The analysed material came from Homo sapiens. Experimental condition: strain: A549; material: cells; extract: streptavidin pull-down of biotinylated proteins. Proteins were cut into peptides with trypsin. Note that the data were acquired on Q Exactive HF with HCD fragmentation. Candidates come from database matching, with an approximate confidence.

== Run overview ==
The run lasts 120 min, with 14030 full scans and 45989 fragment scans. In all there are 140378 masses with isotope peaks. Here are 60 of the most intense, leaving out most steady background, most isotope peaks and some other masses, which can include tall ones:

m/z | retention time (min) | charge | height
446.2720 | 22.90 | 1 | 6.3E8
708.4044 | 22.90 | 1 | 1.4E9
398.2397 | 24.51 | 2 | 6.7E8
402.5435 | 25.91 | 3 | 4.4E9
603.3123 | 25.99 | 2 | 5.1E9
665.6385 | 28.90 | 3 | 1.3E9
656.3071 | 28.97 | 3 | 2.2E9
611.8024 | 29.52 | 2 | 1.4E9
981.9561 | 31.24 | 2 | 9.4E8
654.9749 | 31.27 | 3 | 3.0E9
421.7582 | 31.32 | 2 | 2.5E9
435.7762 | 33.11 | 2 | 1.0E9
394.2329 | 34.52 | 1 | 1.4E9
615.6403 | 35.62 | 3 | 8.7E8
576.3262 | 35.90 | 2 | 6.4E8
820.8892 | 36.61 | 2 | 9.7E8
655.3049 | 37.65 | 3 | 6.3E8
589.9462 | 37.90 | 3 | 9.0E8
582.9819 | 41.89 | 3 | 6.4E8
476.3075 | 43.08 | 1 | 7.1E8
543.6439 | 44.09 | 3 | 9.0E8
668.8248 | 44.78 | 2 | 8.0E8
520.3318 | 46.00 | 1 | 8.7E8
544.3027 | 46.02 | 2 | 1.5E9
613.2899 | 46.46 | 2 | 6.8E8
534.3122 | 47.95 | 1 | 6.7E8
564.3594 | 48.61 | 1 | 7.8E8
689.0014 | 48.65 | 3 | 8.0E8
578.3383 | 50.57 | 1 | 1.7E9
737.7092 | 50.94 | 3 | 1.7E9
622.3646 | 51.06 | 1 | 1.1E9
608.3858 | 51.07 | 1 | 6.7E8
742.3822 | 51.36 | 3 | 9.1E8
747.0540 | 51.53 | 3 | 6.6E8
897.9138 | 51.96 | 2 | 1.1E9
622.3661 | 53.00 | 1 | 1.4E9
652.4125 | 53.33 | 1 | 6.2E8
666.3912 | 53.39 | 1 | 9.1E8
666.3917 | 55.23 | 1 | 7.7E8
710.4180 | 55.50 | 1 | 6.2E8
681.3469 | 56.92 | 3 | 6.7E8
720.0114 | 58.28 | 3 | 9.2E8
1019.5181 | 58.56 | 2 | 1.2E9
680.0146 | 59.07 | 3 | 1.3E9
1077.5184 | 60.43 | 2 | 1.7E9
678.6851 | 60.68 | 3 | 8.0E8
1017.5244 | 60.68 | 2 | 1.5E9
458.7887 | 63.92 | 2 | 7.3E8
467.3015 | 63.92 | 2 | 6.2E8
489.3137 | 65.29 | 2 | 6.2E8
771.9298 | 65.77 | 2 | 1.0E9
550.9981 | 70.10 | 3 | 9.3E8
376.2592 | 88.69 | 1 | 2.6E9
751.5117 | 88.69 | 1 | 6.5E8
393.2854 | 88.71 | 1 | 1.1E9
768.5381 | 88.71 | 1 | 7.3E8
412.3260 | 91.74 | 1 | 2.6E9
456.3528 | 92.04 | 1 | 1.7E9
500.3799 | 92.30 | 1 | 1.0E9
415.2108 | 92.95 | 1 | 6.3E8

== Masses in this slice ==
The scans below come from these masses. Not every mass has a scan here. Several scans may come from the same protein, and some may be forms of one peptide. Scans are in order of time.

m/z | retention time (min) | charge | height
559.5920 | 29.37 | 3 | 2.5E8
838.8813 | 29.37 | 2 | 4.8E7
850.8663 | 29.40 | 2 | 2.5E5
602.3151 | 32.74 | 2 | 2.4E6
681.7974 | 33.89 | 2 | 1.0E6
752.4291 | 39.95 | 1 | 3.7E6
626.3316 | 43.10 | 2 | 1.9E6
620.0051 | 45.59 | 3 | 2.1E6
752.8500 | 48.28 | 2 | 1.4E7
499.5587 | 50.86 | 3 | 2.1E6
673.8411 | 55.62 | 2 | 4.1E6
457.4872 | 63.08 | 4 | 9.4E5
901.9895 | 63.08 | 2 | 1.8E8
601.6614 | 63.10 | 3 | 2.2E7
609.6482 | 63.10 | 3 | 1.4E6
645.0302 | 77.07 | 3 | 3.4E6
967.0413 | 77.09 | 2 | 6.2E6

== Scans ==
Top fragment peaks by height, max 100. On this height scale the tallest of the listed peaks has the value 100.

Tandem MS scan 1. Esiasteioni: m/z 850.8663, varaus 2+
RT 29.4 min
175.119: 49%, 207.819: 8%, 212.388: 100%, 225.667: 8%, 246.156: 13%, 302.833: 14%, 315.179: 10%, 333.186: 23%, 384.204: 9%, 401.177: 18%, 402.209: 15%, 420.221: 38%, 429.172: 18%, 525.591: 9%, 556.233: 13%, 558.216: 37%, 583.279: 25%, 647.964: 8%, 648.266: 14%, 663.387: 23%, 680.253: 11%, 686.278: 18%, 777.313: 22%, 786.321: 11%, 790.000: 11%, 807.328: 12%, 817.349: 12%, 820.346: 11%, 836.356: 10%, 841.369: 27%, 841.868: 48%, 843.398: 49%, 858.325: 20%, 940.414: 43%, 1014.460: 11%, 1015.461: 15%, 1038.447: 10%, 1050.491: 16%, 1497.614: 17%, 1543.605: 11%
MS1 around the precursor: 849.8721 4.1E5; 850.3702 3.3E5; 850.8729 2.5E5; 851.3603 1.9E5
Ions assigned: y1 175.119; y2 246.156; y3-H2O 315.179; y3 333.186; a3 401.177; y4-H2O 402.209; y4 420.221; b3 429.172; b4 558.216; y5 583.279; precursor-H2O++ 841.868; y7 843.398; b7 858.325; y8-NH3 940.414; y9 1014.460
Top candidate: KFEEEGNPYYSSAR plus an aluminium ion in place of three protons (+23.958 Da), site not determined (good, 90%)

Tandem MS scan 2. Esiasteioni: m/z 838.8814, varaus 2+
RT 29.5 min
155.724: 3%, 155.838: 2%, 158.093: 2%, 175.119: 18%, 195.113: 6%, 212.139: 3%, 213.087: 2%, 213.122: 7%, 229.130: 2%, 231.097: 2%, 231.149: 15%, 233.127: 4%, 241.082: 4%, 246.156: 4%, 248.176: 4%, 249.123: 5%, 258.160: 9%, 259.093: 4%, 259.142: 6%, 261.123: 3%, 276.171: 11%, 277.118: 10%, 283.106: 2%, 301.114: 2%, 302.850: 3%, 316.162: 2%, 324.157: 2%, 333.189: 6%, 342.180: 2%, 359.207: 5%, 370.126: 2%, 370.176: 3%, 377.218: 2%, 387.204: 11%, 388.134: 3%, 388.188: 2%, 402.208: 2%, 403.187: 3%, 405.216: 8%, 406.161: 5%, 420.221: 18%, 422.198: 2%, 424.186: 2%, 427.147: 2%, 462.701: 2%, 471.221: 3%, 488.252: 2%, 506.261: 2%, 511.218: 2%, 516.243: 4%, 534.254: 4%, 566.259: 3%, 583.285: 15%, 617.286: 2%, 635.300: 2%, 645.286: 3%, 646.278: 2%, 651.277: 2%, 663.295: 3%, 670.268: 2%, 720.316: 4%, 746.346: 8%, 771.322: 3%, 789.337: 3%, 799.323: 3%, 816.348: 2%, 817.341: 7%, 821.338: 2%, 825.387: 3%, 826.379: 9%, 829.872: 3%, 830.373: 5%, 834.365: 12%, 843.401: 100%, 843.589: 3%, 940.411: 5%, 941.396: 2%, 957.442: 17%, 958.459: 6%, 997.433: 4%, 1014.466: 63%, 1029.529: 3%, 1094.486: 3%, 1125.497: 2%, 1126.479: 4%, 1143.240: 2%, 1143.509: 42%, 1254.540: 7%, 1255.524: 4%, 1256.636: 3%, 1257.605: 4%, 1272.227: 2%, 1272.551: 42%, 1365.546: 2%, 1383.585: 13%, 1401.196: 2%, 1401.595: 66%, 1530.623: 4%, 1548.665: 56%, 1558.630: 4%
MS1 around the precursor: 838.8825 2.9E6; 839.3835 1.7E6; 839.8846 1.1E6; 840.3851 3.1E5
Relative to scan 1, the neutral mass is about 23.97 Da lighter. The peaks in common include that scan's y1, y2, y3, y4, y5, y7 and y9. Shifted by that mass: scan 1's b4 to 534.254, b7 to 834.365.
Ions assigned: y1-NH3 158.093; y1 175.119; y2-NH3 229.130; int. EE-CO 231.097; int. PY-CO 233.127; int. EE-H2O 241.082; y2 246.156; a2 248.176; int. FE-CO 249.123; b2-H2O 258.160; int. EE 259.093; b2-NH3 259.142; int. PY 261.123; b2 276.171; int. FE 277.118; int. EGN-H2O 283.106; int. EGN 301.114; y3-NH3 316.162; y3 333.189; int. EEE-H2O 370.126; a3 377.218; b3-H2O 387.204; int. EEE 388.134; b3-NH3 388.188; y4-H2O 402.208; b3 405.216; int. FEE 406.161; y4 420.221; int. PYY 424.186; a4 506.261; int. PYYS 511.218; b4-H2O 516.243; b4 534.254; y5-NH3 566.259; y5 583.285; a5 635.300; b5-H2O 645.286; b5-NH3 646.278; b5 663.295; b6 720.316; y6 746.346; b7-H2O 816.348; b7-NH3 817.341; y7-H2O 825.387; y7-NH3 826.379; precursor-H2O++ 829.872; precursor-NH3++ 830.373; b7 834.365; y7 843.401; y8-NH3 940.411; y8 957.442; y9-NH3 997.433; y9 1014.466; b9 1094.486; y10-H2O 1125.497; y10-NH3 1126.479; y10 1143.509; y11-H2O 1254.540; y11-NH3 1255.524; y11 1272.551; y12-H2O 1383.585; y12 1401.595; y13 1548.665
Top candidate: KFEEEGNPYYSSAR (firm, 99%)

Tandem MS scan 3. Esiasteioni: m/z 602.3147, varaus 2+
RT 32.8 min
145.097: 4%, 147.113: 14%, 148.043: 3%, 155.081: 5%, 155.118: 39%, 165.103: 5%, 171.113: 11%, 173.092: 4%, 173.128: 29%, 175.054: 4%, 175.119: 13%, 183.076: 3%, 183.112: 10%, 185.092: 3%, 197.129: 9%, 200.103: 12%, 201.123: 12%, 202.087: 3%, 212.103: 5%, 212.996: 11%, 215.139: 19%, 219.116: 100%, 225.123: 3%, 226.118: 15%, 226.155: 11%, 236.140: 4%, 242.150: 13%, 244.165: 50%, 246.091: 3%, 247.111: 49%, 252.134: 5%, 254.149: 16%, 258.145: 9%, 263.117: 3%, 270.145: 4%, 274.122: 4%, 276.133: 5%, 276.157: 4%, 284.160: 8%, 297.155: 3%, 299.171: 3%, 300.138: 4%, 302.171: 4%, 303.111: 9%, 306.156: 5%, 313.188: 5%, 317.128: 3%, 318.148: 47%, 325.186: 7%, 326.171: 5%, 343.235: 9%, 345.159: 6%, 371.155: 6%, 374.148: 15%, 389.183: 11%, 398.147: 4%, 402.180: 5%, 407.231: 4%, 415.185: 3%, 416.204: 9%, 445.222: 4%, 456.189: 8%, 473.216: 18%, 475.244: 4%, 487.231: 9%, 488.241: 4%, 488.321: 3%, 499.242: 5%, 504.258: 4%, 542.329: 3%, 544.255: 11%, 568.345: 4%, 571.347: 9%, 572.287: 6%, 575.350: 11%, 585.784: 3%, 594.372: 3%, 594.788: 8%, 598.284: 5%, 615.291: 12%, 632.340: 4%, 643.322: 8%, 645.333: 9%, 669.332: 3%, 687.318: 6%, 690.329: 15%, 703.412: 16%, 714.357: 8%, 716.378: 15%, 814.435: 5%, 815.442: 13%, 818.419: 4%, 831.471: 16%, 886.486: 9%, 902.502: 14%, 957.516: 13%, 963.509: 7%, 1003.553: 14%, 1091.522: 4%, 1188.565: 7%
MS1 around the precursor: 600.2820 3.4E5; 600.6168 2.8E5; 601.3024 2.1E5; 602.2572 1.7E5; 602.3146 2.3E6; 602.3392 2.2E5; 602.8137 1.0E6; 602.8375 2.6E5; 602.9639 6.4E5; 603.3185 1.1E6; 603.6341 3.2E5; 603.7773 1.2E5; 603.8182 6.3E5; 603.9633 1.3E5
Ions assigned: y1 147.113; b2-CH4SO 183.112; a2 219.116; y2-H2O 226.155; int. VAA 242.150; y2 244.165; int. ACA 246.091; b2 247.111; b3-CH4SO 254.149; int. VAC 274.122; int. AQV 299.171; b3-H2O 300.138; int. CAQ 303.111; int. AAVA 313.188; b3 318.148; b4-CH4SO 325.186; y3 343.235; int. AVAC 345.159; int. ACAQ 374.148; b4 389.183; int. CAQV 402.180; y5 542.329; y6 645.333; y7 716.378; y8 815.442; y9 886.486; y10 957.516
Top candidate: M(ox)VAAVACAQVPK (firm, 99%)
Further peaks fit a co-eluting peptide: ELFQTPGTDKPTTDEK [z=3] - y2 276.157; y6 690.329; y7 818.419; y10 1091.522; y11 1188.565

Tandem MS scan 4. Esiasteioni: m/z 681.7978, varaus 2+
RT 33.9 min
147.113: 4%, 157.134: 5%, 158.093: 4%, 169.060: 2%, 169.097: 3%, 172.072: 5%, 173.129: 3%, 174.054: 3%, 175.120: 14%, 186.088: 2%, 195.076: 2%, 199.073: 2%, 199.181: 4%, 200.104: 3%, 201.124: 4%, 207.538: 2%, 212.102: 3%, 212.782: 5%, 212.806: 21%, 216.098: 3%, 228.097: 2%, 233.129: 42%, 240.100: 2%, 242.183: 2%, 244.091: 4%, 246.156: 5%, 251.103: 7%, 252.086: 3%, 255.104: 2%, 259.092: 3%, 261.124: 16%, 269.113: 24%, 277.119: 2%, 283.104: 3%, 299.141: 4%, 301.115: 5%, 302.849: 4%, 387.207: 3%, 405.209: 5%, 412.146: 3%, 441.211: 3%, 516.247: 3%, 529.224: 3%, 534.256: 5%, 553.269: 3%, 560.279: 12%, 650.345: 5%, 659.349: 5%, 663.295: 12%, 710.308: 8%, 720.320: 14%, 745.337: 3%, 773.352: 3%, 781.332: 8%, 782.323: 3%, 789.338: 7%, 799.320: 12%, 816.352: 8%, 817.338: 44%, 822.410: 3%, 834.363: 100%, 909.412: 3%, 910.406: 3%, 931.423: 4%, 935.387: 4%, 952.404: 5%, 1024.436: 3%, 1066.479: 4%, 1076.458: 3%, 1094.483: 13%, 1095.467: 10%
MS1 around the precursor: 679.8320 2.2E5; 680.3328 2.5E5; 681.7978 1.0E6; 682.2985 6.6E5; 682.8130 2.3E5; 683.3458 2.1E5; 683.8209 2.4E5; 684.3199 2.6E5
Against scan 2, the neutral mass is about 314.17 Da lighter. The peaks in common include scan 2's b3, b4, b5, b6, b7 and b9. Shifted by that mass: that scan's y5 to 269.113 (y2 here), y7 to 529.224 (y4 here).
Ions assigned: int. GN 172.072; int. NP 212.102; int. PY-CO 233.129; y2-H2O 251.103; int. EE 259.092; int. PY 261.124; y2 269.113; int. FE 277.119; int. EGN-H2O 283.104; int. EGN 301.115; b3-H2O 387.207; b3 405.209; b4-H2O 516.247; y4 529.224; b4 534.256; b5 663.295; b6 720.320; b7-H2O 816.352; b7-NH3 817.338; b7 834.363; b8 931.423; a9 1066.479; b9-H2O 1076.458; b9 1094.483
Top candidate: KFEEEGNPYYS (firm, 99%)

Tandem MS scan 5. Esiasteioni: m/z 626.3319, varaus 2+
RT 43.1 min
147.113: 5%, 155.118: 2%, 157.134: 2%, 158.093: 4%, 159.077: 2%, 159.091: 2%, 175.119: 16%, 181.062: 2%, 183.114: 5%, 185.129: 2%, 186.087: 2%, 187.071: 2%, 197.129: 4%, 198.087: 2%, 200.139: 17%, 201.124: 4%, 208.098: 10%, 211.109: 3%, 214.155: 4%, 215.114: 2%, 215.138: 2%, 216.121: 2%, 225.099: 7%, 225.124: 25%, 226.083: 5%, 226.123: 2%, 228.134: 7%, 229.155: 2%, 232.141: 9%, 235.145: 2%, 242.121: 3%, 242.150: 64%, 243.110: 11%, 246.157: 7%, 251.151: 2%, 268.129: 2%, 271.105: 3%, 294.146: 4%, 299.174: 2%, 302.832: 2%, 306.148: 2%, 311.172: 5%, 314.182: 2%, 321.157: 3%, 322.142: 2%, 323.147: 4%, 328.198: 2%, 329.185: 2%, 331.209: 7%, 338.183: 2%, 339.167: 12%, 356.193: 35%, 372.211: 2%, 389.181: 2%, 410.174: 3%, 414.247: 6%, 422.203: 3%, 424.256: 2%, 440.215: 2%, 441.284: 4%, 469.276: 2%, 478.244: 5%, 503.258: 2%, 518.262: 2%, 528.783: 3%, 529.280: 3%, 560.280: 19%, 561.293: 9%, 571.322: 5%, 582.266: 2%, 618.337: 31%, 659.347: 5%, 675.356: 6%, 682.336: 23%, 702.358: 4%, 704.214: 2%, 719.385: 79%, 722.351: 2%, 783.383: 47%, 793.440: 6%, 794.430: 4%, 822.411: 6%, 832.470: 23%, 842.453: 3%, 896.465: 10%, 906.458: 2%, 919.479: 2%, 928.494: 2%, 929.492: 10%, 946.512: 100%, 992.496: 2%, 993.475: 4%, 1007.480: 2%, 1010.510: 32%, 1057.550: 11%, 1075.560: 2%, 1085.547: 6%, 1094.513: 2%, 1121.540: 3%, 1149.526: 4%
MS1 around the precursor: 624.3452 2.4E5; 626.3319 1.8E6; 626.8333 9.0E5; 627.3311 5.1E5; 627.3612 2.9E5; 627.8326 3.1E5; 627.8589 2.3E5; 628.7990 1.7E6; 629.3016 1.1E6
Ions assigned: y1-NH3 158.093; y1 175.119; a2 214.155; y2-NH3 215.114; b2-NH3 225.124; y2 232.141; b2 242.150; int. NIT-H2O 311.172; y3-NH3 314.182; a3 328.198; int. NIT 329.185; y3 331.209; b3-H2O 338.183; b3-NH3 339.167; b3 356.193; y4-CH4SO 414.247; a4 441.284; b4 469.276; y4 478.244; y6-CH4SO 618.337; y6 682.336; y7-CH4SO 719.385; y7 783.383; y8-CH4SO 832.470; y8 896.465; y9-CH4SO 946.512; y9-H2O 992.496; y9-NH3 993.475; y9 1010.510; y10-NH3 1121.540
Top candidate: LQNITGFM(ox)VGR (firm, 99%)

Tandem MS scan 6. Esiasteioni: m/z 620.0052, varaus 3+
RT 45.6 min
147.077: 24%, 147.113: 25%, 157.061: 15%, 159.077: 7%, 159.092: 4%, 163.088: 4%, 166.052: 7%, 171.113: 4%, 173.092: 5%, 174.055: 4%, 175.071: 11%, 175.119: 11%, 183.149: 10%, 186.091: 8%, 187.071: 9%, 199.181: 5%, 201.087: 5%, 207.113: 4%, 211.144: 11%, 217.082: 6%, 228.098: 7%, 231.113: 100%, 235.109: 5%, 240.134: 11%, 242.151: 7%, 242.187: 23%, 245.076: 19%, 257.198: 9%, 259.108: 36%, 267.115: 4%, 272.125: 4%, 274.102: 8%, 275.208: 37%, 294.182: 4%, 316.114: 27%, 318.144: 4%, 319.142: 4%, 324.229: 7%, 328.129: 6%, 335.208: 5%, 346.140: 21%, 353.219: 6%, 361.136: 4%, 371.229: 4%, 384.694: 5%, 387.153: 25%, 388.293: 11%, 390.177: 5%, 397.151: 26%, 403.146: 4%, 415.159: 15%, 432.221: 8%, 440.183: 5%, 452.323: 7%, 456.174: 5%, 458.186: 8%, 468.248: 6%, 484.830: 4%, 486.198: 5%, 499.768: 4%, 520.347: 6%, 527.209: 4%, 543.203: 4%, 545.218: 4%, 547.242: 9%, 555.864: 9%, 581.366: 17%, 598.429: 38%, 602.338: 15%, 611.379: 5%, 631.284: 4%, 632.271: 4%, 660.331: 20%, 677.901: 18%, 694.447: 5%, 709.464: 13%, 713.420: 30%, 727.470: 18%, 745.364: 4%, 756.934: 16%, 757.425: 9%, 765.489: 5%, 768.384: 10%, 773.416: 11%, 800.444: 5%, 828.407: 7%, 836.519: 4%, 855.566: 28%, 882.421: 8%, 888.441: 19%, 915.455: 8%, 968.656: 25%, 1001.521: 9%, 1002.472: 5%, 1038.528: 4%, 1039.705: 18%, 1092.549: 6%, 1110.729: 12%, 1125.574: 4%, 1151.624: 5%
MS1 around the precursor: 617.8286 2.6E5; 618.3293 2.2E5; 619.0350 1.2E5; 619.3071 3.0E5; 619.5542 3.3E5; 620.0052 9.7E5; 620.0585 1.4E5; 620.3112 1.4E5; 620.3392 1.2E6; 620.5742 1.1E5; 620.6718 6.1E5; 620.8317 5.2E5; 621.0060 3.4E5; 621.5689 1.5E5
Ions assigned: int. SS-CO 147.077; y1 147.113; int. SS-H2O 157.061; int. SA 159.077; int. EA-CO 173.092; int. SS 175.071; int. PI-CO 183.149; int. AD 187.071; int. EA 201.087; int. FS-CO 207.113; int. PI 211.144; int. DE-CO 217.082; a2 231.113; int. FS 235.109; int. LK 242.187; int. DE 245.076; y2-H2O 257.198; b2 259.108; int. EAA 272.125; int. SAD 274.102; y2 275.208; int. ADE 316.114; a3 318.144; int. PII 324.229; b3-H2O 328.129; b3 346.140; int. LKE-H2O 353.219; int. SSAD 361.136; int. LKE 371.229; int. ADEA 387.153; y3 388.293; int. SADE 403.146; b4-H2O 415.159; int. PIIK 452.323; y8++ 484.830; b5-H2O 486.198; y9++ 520.347; y10++ 555.864; y5 598.429; y11-H2O++ 611.379; y12++ 677.901; y6-H2O 709.464; y13++ 713.420; y6 727.470; y14++ 756.934; y15++ 800.444; y7 855.566; y8 968.656; y10 1110.729
Top candidate: (pyro)-QFSSADEAALKEPIIKK (firm, 99%)

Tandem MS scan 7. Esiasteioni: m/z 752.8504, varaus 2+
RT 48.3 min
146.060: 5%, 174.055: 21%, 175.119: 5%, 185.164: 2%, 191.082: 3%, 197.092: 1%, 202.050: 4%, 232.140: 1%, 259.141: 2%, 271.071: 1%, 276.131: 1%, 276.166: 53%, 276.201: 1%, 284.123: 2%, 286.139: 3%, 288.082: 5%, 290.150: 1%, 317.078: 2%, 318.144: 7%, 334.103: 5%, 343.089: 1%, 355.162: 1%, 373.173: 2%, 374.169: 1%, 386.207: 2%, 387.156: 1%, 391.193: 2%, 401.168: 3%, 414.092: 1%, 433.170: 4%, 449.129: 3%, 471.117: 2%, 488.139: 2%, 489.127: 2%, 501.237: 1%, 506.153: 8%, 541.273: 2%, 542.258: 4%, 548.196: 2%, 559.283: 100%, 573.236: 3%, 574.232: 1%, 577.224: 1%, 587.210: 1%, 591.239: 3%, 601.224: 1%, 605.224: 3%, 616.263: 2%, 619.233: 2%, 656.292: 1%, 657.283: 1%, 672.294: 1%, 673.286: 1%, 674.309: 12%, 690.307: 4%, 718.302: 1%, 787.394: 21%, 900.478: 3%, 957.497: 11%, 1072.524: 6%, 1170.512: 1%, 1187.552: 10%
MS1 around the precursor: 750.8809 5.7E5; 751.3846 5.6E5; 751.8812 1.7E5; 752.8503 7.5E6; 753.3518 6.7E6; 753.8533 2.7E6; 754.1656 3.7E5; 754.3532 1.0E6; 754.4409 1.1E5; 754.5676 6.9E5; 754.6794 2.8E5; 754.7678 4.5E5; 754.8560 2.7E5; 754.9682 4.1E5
Ions assigned: y1 175.119; y2-NH3 259.141; y2 276.166; int. DPA 284.123; int. DGI 286.139; int. DDG 288.082; a2 290.150; b2 318.144; int. W(diox)D 334.103; y3-NH3 374.169; y3 391.193; int. DDGI 401.168; b3 433.170; int. W(diox)DD 449.129; int. W(diox)DDG 506.153; y5-H2O 541.273; y5-NH3 542.258; b4 548.196; y5 559.283; a5 577.224; b5-H2O 587.210; b5 605.224; y6-H2O 656.292; y6-NH3 657.283; y6 674.309; a6 690.307; b6 718.302; y7 787.394; y8 900.478; y9 957.497; y10 1072.524; y11 1187.552
Top candidate: VW(diox)DDGIIDPADTR (good, 90%)

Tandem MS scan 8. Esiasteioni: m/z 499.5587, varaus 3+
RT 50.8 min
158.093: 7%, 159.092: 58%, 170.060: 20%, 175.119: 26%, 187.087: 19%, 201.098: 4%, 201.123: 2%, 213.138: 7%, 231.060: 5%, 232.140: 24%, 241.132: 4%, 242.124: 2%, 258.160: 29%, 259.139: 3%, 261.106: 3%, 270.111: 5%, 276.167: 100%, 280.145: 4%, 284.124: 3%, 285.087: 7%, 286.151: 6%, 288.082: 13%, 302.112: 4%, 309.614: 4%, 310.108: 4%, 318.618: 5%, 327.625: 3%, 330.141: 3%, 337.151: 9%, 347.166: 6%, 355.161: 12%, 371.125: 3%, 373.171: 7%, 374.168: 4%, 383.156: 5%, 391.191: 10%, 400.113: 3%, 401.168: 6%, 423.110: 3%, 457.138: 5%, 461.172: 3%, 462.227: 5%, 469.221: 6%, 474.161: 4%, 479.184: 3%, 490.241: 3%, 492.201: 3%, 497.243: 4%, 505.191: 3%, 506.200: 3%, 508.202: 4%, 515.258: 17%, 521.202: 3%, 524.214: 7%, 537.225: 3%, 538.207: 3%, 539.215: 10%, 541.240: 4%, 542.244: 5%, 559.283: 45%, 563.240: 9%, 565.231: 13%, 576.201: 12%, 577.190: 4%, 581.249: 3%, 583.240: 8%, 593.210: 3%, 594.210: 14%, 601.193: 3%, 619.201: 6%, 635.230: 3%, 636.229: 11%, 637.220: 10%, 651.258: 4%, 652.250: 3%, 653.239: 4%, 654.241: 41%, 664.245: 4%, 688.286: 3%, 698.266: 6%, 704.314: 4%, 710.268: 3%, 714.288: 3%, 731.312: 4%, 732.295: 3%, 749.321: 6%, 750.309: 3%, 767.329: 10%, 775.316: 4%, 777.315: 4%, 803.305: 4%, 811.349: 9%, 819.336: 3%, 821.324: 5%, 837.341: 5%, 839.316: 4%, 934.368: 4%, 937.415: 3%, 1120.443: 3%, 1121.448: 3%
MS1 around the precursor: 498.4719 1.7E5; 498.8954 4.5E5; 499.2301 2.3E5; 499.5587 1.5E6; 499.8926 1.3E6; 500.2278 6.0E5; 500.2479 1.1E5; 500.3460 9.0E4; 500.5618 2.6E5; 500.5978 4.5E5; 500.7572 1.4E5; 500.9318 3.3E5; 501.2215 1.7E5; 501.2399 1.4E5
Relative to scan 7, the neutral mass is about 8.03 Da lighter. The peaks in common include scan 7's y1, y2, y3 and y5.
Ions assigned: y1-NH3 158.093; imm(W) 159.092; y1 175.119; a2 258.160; y2-NH3 259.139; y2 276.167; y5++ 280.145; int. PAD 284.124; b2 286.151; int. DDG 288.082; y3-NH3 374.168; y3 391.191; int. DDGI 401.168; int. D(al)PAD 423.110; y4 462.227; int. WDDG 474.161; y5 559.283; y6 698.266; y7 811.349
Top candidate: VWDDGIIDPADTR with an aluminium ion in place of three protons (+23.958 Da); the site is not settled (good, 90%)

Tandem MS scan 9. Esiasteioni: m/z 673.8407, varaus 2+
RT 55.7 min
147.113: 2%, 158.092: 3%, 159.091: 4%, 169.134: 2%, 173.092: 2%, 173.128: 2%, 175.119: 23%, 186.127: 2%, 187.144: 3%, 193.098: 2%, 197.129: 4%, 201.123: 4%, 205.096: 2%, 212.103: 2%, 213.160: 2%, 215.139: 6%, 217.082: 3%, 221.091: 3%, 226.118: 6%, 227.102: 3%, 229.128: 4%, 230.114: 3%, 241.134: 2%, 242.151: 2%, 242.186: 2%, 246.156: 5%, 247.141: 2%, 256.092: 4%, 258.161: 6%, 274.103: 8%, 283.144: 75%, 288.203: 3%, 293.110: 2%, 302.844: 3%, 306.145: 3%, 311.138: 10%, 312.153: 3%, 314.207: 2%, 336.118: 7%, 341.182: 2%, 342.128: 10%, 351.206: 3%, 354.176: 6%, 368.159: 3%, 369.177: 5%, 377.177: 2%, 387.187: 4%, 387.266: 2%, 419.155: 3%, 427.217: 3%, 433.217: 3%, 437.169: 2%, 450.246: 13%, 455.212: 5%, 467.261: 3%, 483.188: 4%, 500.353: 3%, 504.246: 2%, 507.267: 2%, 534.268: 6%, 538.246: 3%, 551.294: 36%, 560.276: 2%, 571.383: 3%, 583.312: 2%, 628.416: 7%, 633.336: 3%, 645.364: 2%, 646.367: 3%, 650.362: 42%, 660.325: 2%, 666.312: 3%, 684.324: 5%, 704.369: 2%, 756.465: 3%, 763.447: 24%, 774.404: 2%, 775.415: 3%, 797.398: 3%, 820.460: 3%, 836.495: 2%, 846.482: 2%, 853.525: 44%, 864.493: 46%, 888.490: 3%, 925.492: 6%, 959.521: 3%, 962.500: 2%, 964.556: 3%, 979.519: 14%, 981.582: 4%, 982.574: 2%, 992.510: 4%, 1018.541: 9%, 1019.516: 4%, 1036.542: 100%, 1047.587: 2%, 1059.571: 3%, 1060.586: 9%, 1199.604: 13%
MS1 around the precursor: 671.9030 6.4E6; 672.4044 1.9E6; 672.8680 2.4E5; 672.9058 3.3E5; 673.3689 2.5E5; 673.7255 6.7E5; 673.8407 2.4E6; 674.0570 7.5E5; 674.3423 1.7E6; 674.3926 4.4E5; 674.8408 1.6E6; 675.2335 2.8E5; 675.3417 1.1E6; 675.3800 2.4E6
Ions assigned: y1-NH3 158.092; int. VT-CO 173.128; y1 175.119; int. TL-CO 187.144; int. YG-CO 193.098; int. TL-H2O 197.129; int. VT 201.123; int. GF 205.096; int. LV 213.160; int. TL 215.139; int. DT 217.082; int. YG 221.091; y2-NH3 229.128; y2 246.156; int. GDT-H2O 256.092; int. GDT 274.103; a2 283.144; int. TGF 306.145; b2 311.138; int. TLV 314.207; int. YGD 336.118; b3 368.159; int. GDTL 387.187; y4-NH3 433.217; int. YGDT 437.169; y4 450.246; b4 483.188; y5-NH3 534.268; y5 551.294; y6-NH3 633.336; y6 650.362; y7 763.447; y8-H2O 846.482; y8 864.493; y9-NH3 962.500; y9 979.519; y10-NH3 1019.516; y10 1036.542; y11 1199.604
Top candidate: FYGDTLVTGFAR (firm, 99%)

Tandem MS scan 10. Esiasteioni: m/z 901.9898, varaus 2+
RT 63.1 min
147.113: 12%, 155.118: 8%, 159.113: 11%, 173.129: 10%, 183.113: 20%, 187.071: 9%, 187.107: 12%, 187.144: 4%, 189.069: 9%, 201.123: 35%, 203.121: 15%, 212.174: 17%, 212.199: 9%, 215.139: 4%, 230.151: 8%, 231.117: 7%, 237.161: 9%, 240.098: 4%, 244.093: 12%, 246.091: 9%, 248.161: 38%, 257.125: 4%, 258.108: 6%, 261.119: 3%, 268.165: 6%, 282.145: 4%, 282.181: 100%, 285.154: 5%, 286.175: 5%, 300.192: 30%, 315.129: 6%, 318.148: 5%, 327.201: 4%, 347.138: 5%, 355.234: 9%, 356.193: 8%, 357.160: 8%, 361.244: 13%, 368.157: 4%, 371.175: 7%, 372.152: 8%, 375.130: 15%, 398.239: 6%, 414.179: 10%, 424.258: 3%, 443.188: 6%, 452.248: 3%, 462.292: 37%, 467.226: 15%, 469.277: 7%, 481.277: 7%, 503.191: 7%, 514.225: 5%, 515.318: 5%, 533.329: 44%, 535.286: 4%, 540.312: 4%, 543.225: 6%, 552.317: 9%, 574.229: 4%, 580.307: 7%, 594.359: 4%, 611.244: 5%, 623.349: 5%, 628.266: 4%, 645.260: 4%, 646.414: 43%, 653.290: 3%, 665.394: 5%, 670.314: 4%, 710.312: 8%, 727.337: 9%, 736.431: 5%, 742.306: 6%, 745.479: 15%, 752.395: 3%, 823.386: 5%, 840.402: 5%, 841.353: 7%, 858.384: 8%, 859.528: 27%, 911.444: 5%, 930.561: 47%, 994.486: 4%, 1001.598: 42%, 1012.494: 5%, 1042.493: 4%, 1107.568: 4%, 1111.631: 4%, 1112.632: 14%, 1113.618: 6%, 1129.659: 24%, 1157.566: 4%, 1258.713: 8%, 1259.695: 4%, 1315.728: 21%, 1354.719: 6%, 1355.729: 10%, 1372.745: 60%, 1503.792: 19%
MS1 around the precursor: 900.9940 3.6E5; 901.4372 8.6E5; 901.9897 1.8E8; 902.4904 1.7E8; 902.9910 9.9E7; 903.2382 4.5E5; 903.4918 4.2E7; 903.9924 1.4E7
Ions assigned: y1 147.113; int. SV-CO 159.113; a2 173.129; b2-H2O 183.113; int. GE 187.071; int. SV 187.107; int. TI-CO 187.144; int. MG 189.069; b2 201.123; int. VM-CO 203.121; int. TI 215.139; y2-H2O 230.151; int. VM 231.117; int. EQ-H2O 240.098; int. GGE 244.093; int. MGG 246.091; y2 248.161; int. AAN 257.125; int. EQ 258.108; int. LAT-H2O 268.165; b3-H2O 282.181; int. ANV 285.154; int. LAT 286.175; b3 300.192; int. GEQ 315.129; int. SVM 318.148; int. NVL 327.201; int. AANV 356.193; y3 361.244; int. GGEQ 372.152; int. ANVL 398.239; y4 462.292; y5-H2O 515.318; y5 533.329; y6 646.414; y7 745.479; y15++ 752.395; y8 859.528; y9 930.561; y10 1001.598; y11-NH3 1112.632; y11 1129.659; b12 1157.566; y13 1315.728; y14-NH3 1355.729; y14 1372.745; y15 1503.792
Top candidate: ISVMGGEQAANVLATITK (firm, 99%)

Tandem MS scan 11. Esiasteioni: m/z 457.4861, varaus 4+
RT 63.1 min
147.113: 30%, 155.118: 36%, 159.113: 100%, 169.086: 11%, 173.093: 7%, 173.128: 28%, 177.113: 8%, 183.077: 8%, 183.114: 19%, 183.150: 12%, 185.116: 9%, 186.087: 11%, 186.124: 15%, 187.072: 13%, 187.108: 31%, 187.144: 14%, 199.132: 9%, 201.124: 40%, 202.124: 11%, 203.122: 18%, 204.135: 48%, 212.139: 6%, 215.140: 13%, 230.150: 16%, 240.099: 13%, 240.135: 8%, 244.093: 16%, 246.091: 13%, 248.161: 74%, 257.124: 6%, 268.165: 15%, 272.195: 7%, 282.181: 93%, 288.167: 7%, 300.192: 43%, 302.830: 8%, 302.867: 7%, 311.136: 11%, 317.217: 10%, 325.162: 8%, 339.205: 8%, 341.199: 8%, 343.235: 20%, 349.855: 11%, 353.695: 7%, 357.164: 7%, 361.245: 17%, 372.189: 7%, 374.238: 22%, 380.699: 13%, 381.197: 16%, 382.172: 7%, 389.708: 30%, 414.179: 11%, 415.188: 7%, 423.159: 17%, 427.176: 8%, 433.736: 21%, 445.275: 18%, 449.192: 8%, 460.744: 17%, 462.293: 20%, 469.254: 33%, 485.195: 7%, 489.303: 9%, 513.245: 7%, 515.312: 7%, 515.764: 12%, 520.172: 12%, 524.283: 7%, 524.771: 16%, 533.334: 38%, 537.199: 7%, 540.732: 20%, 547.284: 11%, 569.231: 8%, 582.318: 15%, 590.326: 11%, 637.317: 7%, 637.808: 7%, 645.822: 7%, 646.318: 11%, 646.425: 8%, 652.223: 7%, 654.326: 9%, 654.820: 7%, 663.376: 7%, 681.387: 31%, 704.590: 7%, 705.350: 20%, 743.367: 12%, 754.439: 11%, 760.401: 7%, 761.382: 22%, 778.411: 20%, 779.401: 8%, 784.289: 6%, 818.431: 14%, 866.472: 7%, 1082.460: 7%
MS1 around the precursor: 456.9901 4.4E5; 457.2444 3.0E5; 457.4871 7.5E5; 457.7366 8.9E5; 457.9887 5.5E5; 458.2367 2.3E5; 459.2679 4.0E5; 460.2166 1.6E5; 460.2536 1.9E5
Relative to scan 10, this peptide measures about 23.95 Da heavier. Shared peaks include scan 10's b2, b3, y1, y2, y3, y4 and y5.
Ions assigned: y1 147.113; a2 173.128; b2-H2O 183.114; b2 201.124; y2-H2O 230.150; int. MGG 246.091; y2 248.161; int. AAN 257.124; a3 272.195; b3-H2O 282.181; b3 300.192; y3-H2O 343.235; y3 361.245; y4 462.293; y5 533.334; b11 1082.460
Top candidate: ISVMGGEQAANVLATITK, carrying an aluminium ion in place of three protons (+23.958 Da) at an undetermined site (good, 90%)

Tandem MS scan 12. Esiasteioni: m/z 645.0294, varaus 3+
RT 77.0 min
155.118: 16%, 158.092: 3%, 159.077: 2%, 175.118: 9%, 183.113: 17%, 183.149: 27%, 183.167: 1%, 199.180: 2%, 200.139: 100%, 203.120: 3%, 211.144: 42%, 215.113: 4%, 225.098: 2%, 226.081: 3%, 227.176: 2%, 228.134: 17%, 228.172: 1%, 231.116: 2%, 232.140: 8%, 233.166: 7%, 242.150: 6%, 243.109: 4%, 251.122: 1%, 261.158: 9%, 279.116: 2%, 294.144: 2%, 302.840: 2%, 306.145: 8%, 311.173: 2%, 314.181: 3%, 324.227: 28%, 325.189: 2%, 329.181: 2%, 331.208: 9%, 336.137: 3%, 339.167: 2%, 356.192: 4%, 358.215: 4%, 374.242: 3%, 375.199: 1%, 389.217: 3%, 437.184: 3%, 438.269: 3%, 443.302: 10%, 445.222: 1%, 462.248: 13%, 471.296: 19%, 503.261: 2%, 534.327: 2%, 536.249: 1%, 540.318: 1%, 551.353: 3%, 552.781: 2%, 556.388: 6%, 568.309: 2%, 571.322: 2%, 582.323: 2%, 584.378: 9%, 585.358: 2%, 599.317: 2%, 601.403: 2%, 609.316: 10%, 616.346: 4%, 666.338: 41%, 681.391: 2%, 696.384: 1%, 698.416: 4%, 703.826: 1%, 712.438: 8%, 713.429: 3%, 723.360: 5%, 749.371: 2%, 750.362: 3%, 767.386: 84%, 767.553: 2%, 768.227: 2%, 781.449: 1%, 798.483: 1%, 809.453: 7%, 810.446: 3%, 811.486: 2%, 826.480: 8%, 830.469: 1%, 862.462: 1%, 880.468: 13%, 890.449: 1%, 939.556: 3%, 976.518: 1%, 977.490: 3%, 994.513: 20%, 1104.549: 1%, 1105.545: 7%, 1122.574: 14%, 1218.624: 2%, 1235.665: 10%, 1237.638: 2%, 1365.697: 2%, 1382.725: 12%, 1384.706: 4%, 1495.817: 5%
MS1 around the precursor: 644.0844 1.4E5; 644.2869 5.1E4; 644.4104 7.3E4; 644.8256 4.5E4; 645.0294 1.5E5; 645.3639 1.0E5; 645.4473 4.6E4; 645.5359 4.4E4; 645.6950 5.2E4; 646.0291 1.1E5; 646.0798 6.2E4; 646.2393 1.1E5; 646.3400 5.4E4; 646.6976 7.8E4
Relative to scan 5, the neutral mass is about 681.42 Da heavier. Shared peaks include scan 5's y1, y2 and y3.
Ions assigned: y1-NH3 158.092; int. TG 159.077; y1 175.118; int. IP-CO 183.149; int. LL-CO 199.180; a2 200.139; int. MV-CO 203.120; int. IP 211.144; y2-NH3 215.113; int. LL 227.176; b2 228.134; int. MV 231.116; y2 232.140; int. LF-CO 233.166; int. LQ 242.150; int. QN 243.109; int. FM-CO 251.122; int. LF 261.158; int. FM 279.116; int. TGF 306.145; int. NIT-H2O 311.173; y3-NH3 314.181; int. IPL 324.227; b3 325.189; int. NIT 329.181; y3 331.208; int. GFM 336.137; int. LQN 356.192; int. LLF 374.242; int. FLQ 389.217; int. TGFM 437.184; b4 438.269; y4-NH3 445.222; y4 462.248; int. PLLF 471.296; int. FLQN 503.261; b5-NH3 534.327; b5 551.353; y10-H2O++ 552.781; int. PLLFL 584.378; y5 609.316; y6 666.338; b6-NH3 681.391; b6 698.416; int. PLLFLQ 712.438; y7-H2O 749.371; y7-NH3 750.362; y7 767.386; y8-H2O 862.462; y8 880.468; b8 939.556; y9-NH3 977.490; y9 994.513; y10-H2O 1104.549; y10-NH3 1105.545; y10 1122.574; y11-NH3 1218.624; y11 1235.665; y12-NH3 1365.697; y12 1382.725; y13 1495.817
Top candidate: NIPLLFLQNITGFMVGR (firm, 99%)

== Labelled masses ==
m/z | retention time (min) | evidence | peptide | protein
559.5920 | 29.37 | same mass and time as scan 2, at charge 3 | KFEEEGNPYYSSAR | MCCC2
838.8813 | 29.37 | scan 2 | KFEEEGNPYYSSAR | MCCC2
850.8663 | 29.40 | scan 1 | KFEEEGNPYYSSAR and an aluminium ion in place of three protons (+23.958 Da), position not fixed by the fragments | MCCC2
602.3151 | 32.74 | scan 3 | M(ox)VAAVACAQVPK | MCCC2
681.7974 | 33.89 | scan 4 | KFEEEGNPYYS | MCCC2
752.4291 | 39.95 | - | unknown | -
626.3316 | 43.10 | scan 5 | LQNITGFM(ox)VGR | MCCC2
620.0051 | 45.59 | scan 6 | (pyro)-QFSSADEAALKEPIIKK | MCCC2
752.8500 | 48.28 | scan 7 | VW(diox)DDGIIDPADTR | MCCC2
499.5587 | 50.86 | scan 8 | VWDDGIIDPADTR plus an aluminium ion in place of three protons (+23.958 Da), site not determined | MCCC2
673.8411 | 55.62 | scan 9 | FYGDTLVTGFAR | MCCC2
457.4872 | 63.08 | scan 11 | ISVMGGEQAANVLATITK + an aluminium ion in place of three protons (+23.958 Da) (site open) | MCCC2
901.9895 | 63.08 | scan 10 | ISVMGGEQAANVLATITK | MCCC2
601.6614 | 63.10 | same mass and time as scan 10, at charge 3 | ISVMGGEQAANVLATITK | MCCC2
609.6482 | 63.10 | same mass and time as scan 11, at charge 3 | ISVMGGEQAANVLATITK + an aluminium ion in place of three protons (+23.958 Da) (site open) | MCCC2
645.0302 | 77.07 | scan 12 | NIPLLFLQNITGFMVGR | MCCC2
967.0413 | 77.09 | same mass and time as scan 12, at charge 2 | NIPLLFLQNITGFMVGR | MCCC2

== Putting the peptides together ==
- Scans 1, 2, 3, 4, 5, 6, 7, 8, 9, 10, 11 and 12: 9 peptides of Methylcrotonoyl-CoA carboxylase beta chain, mitochondrial (MCCC2, Q9HCC0). These scans cover residues 350-361, 395-411, 425-436, 470-487 and 496-538 of its 563 residues.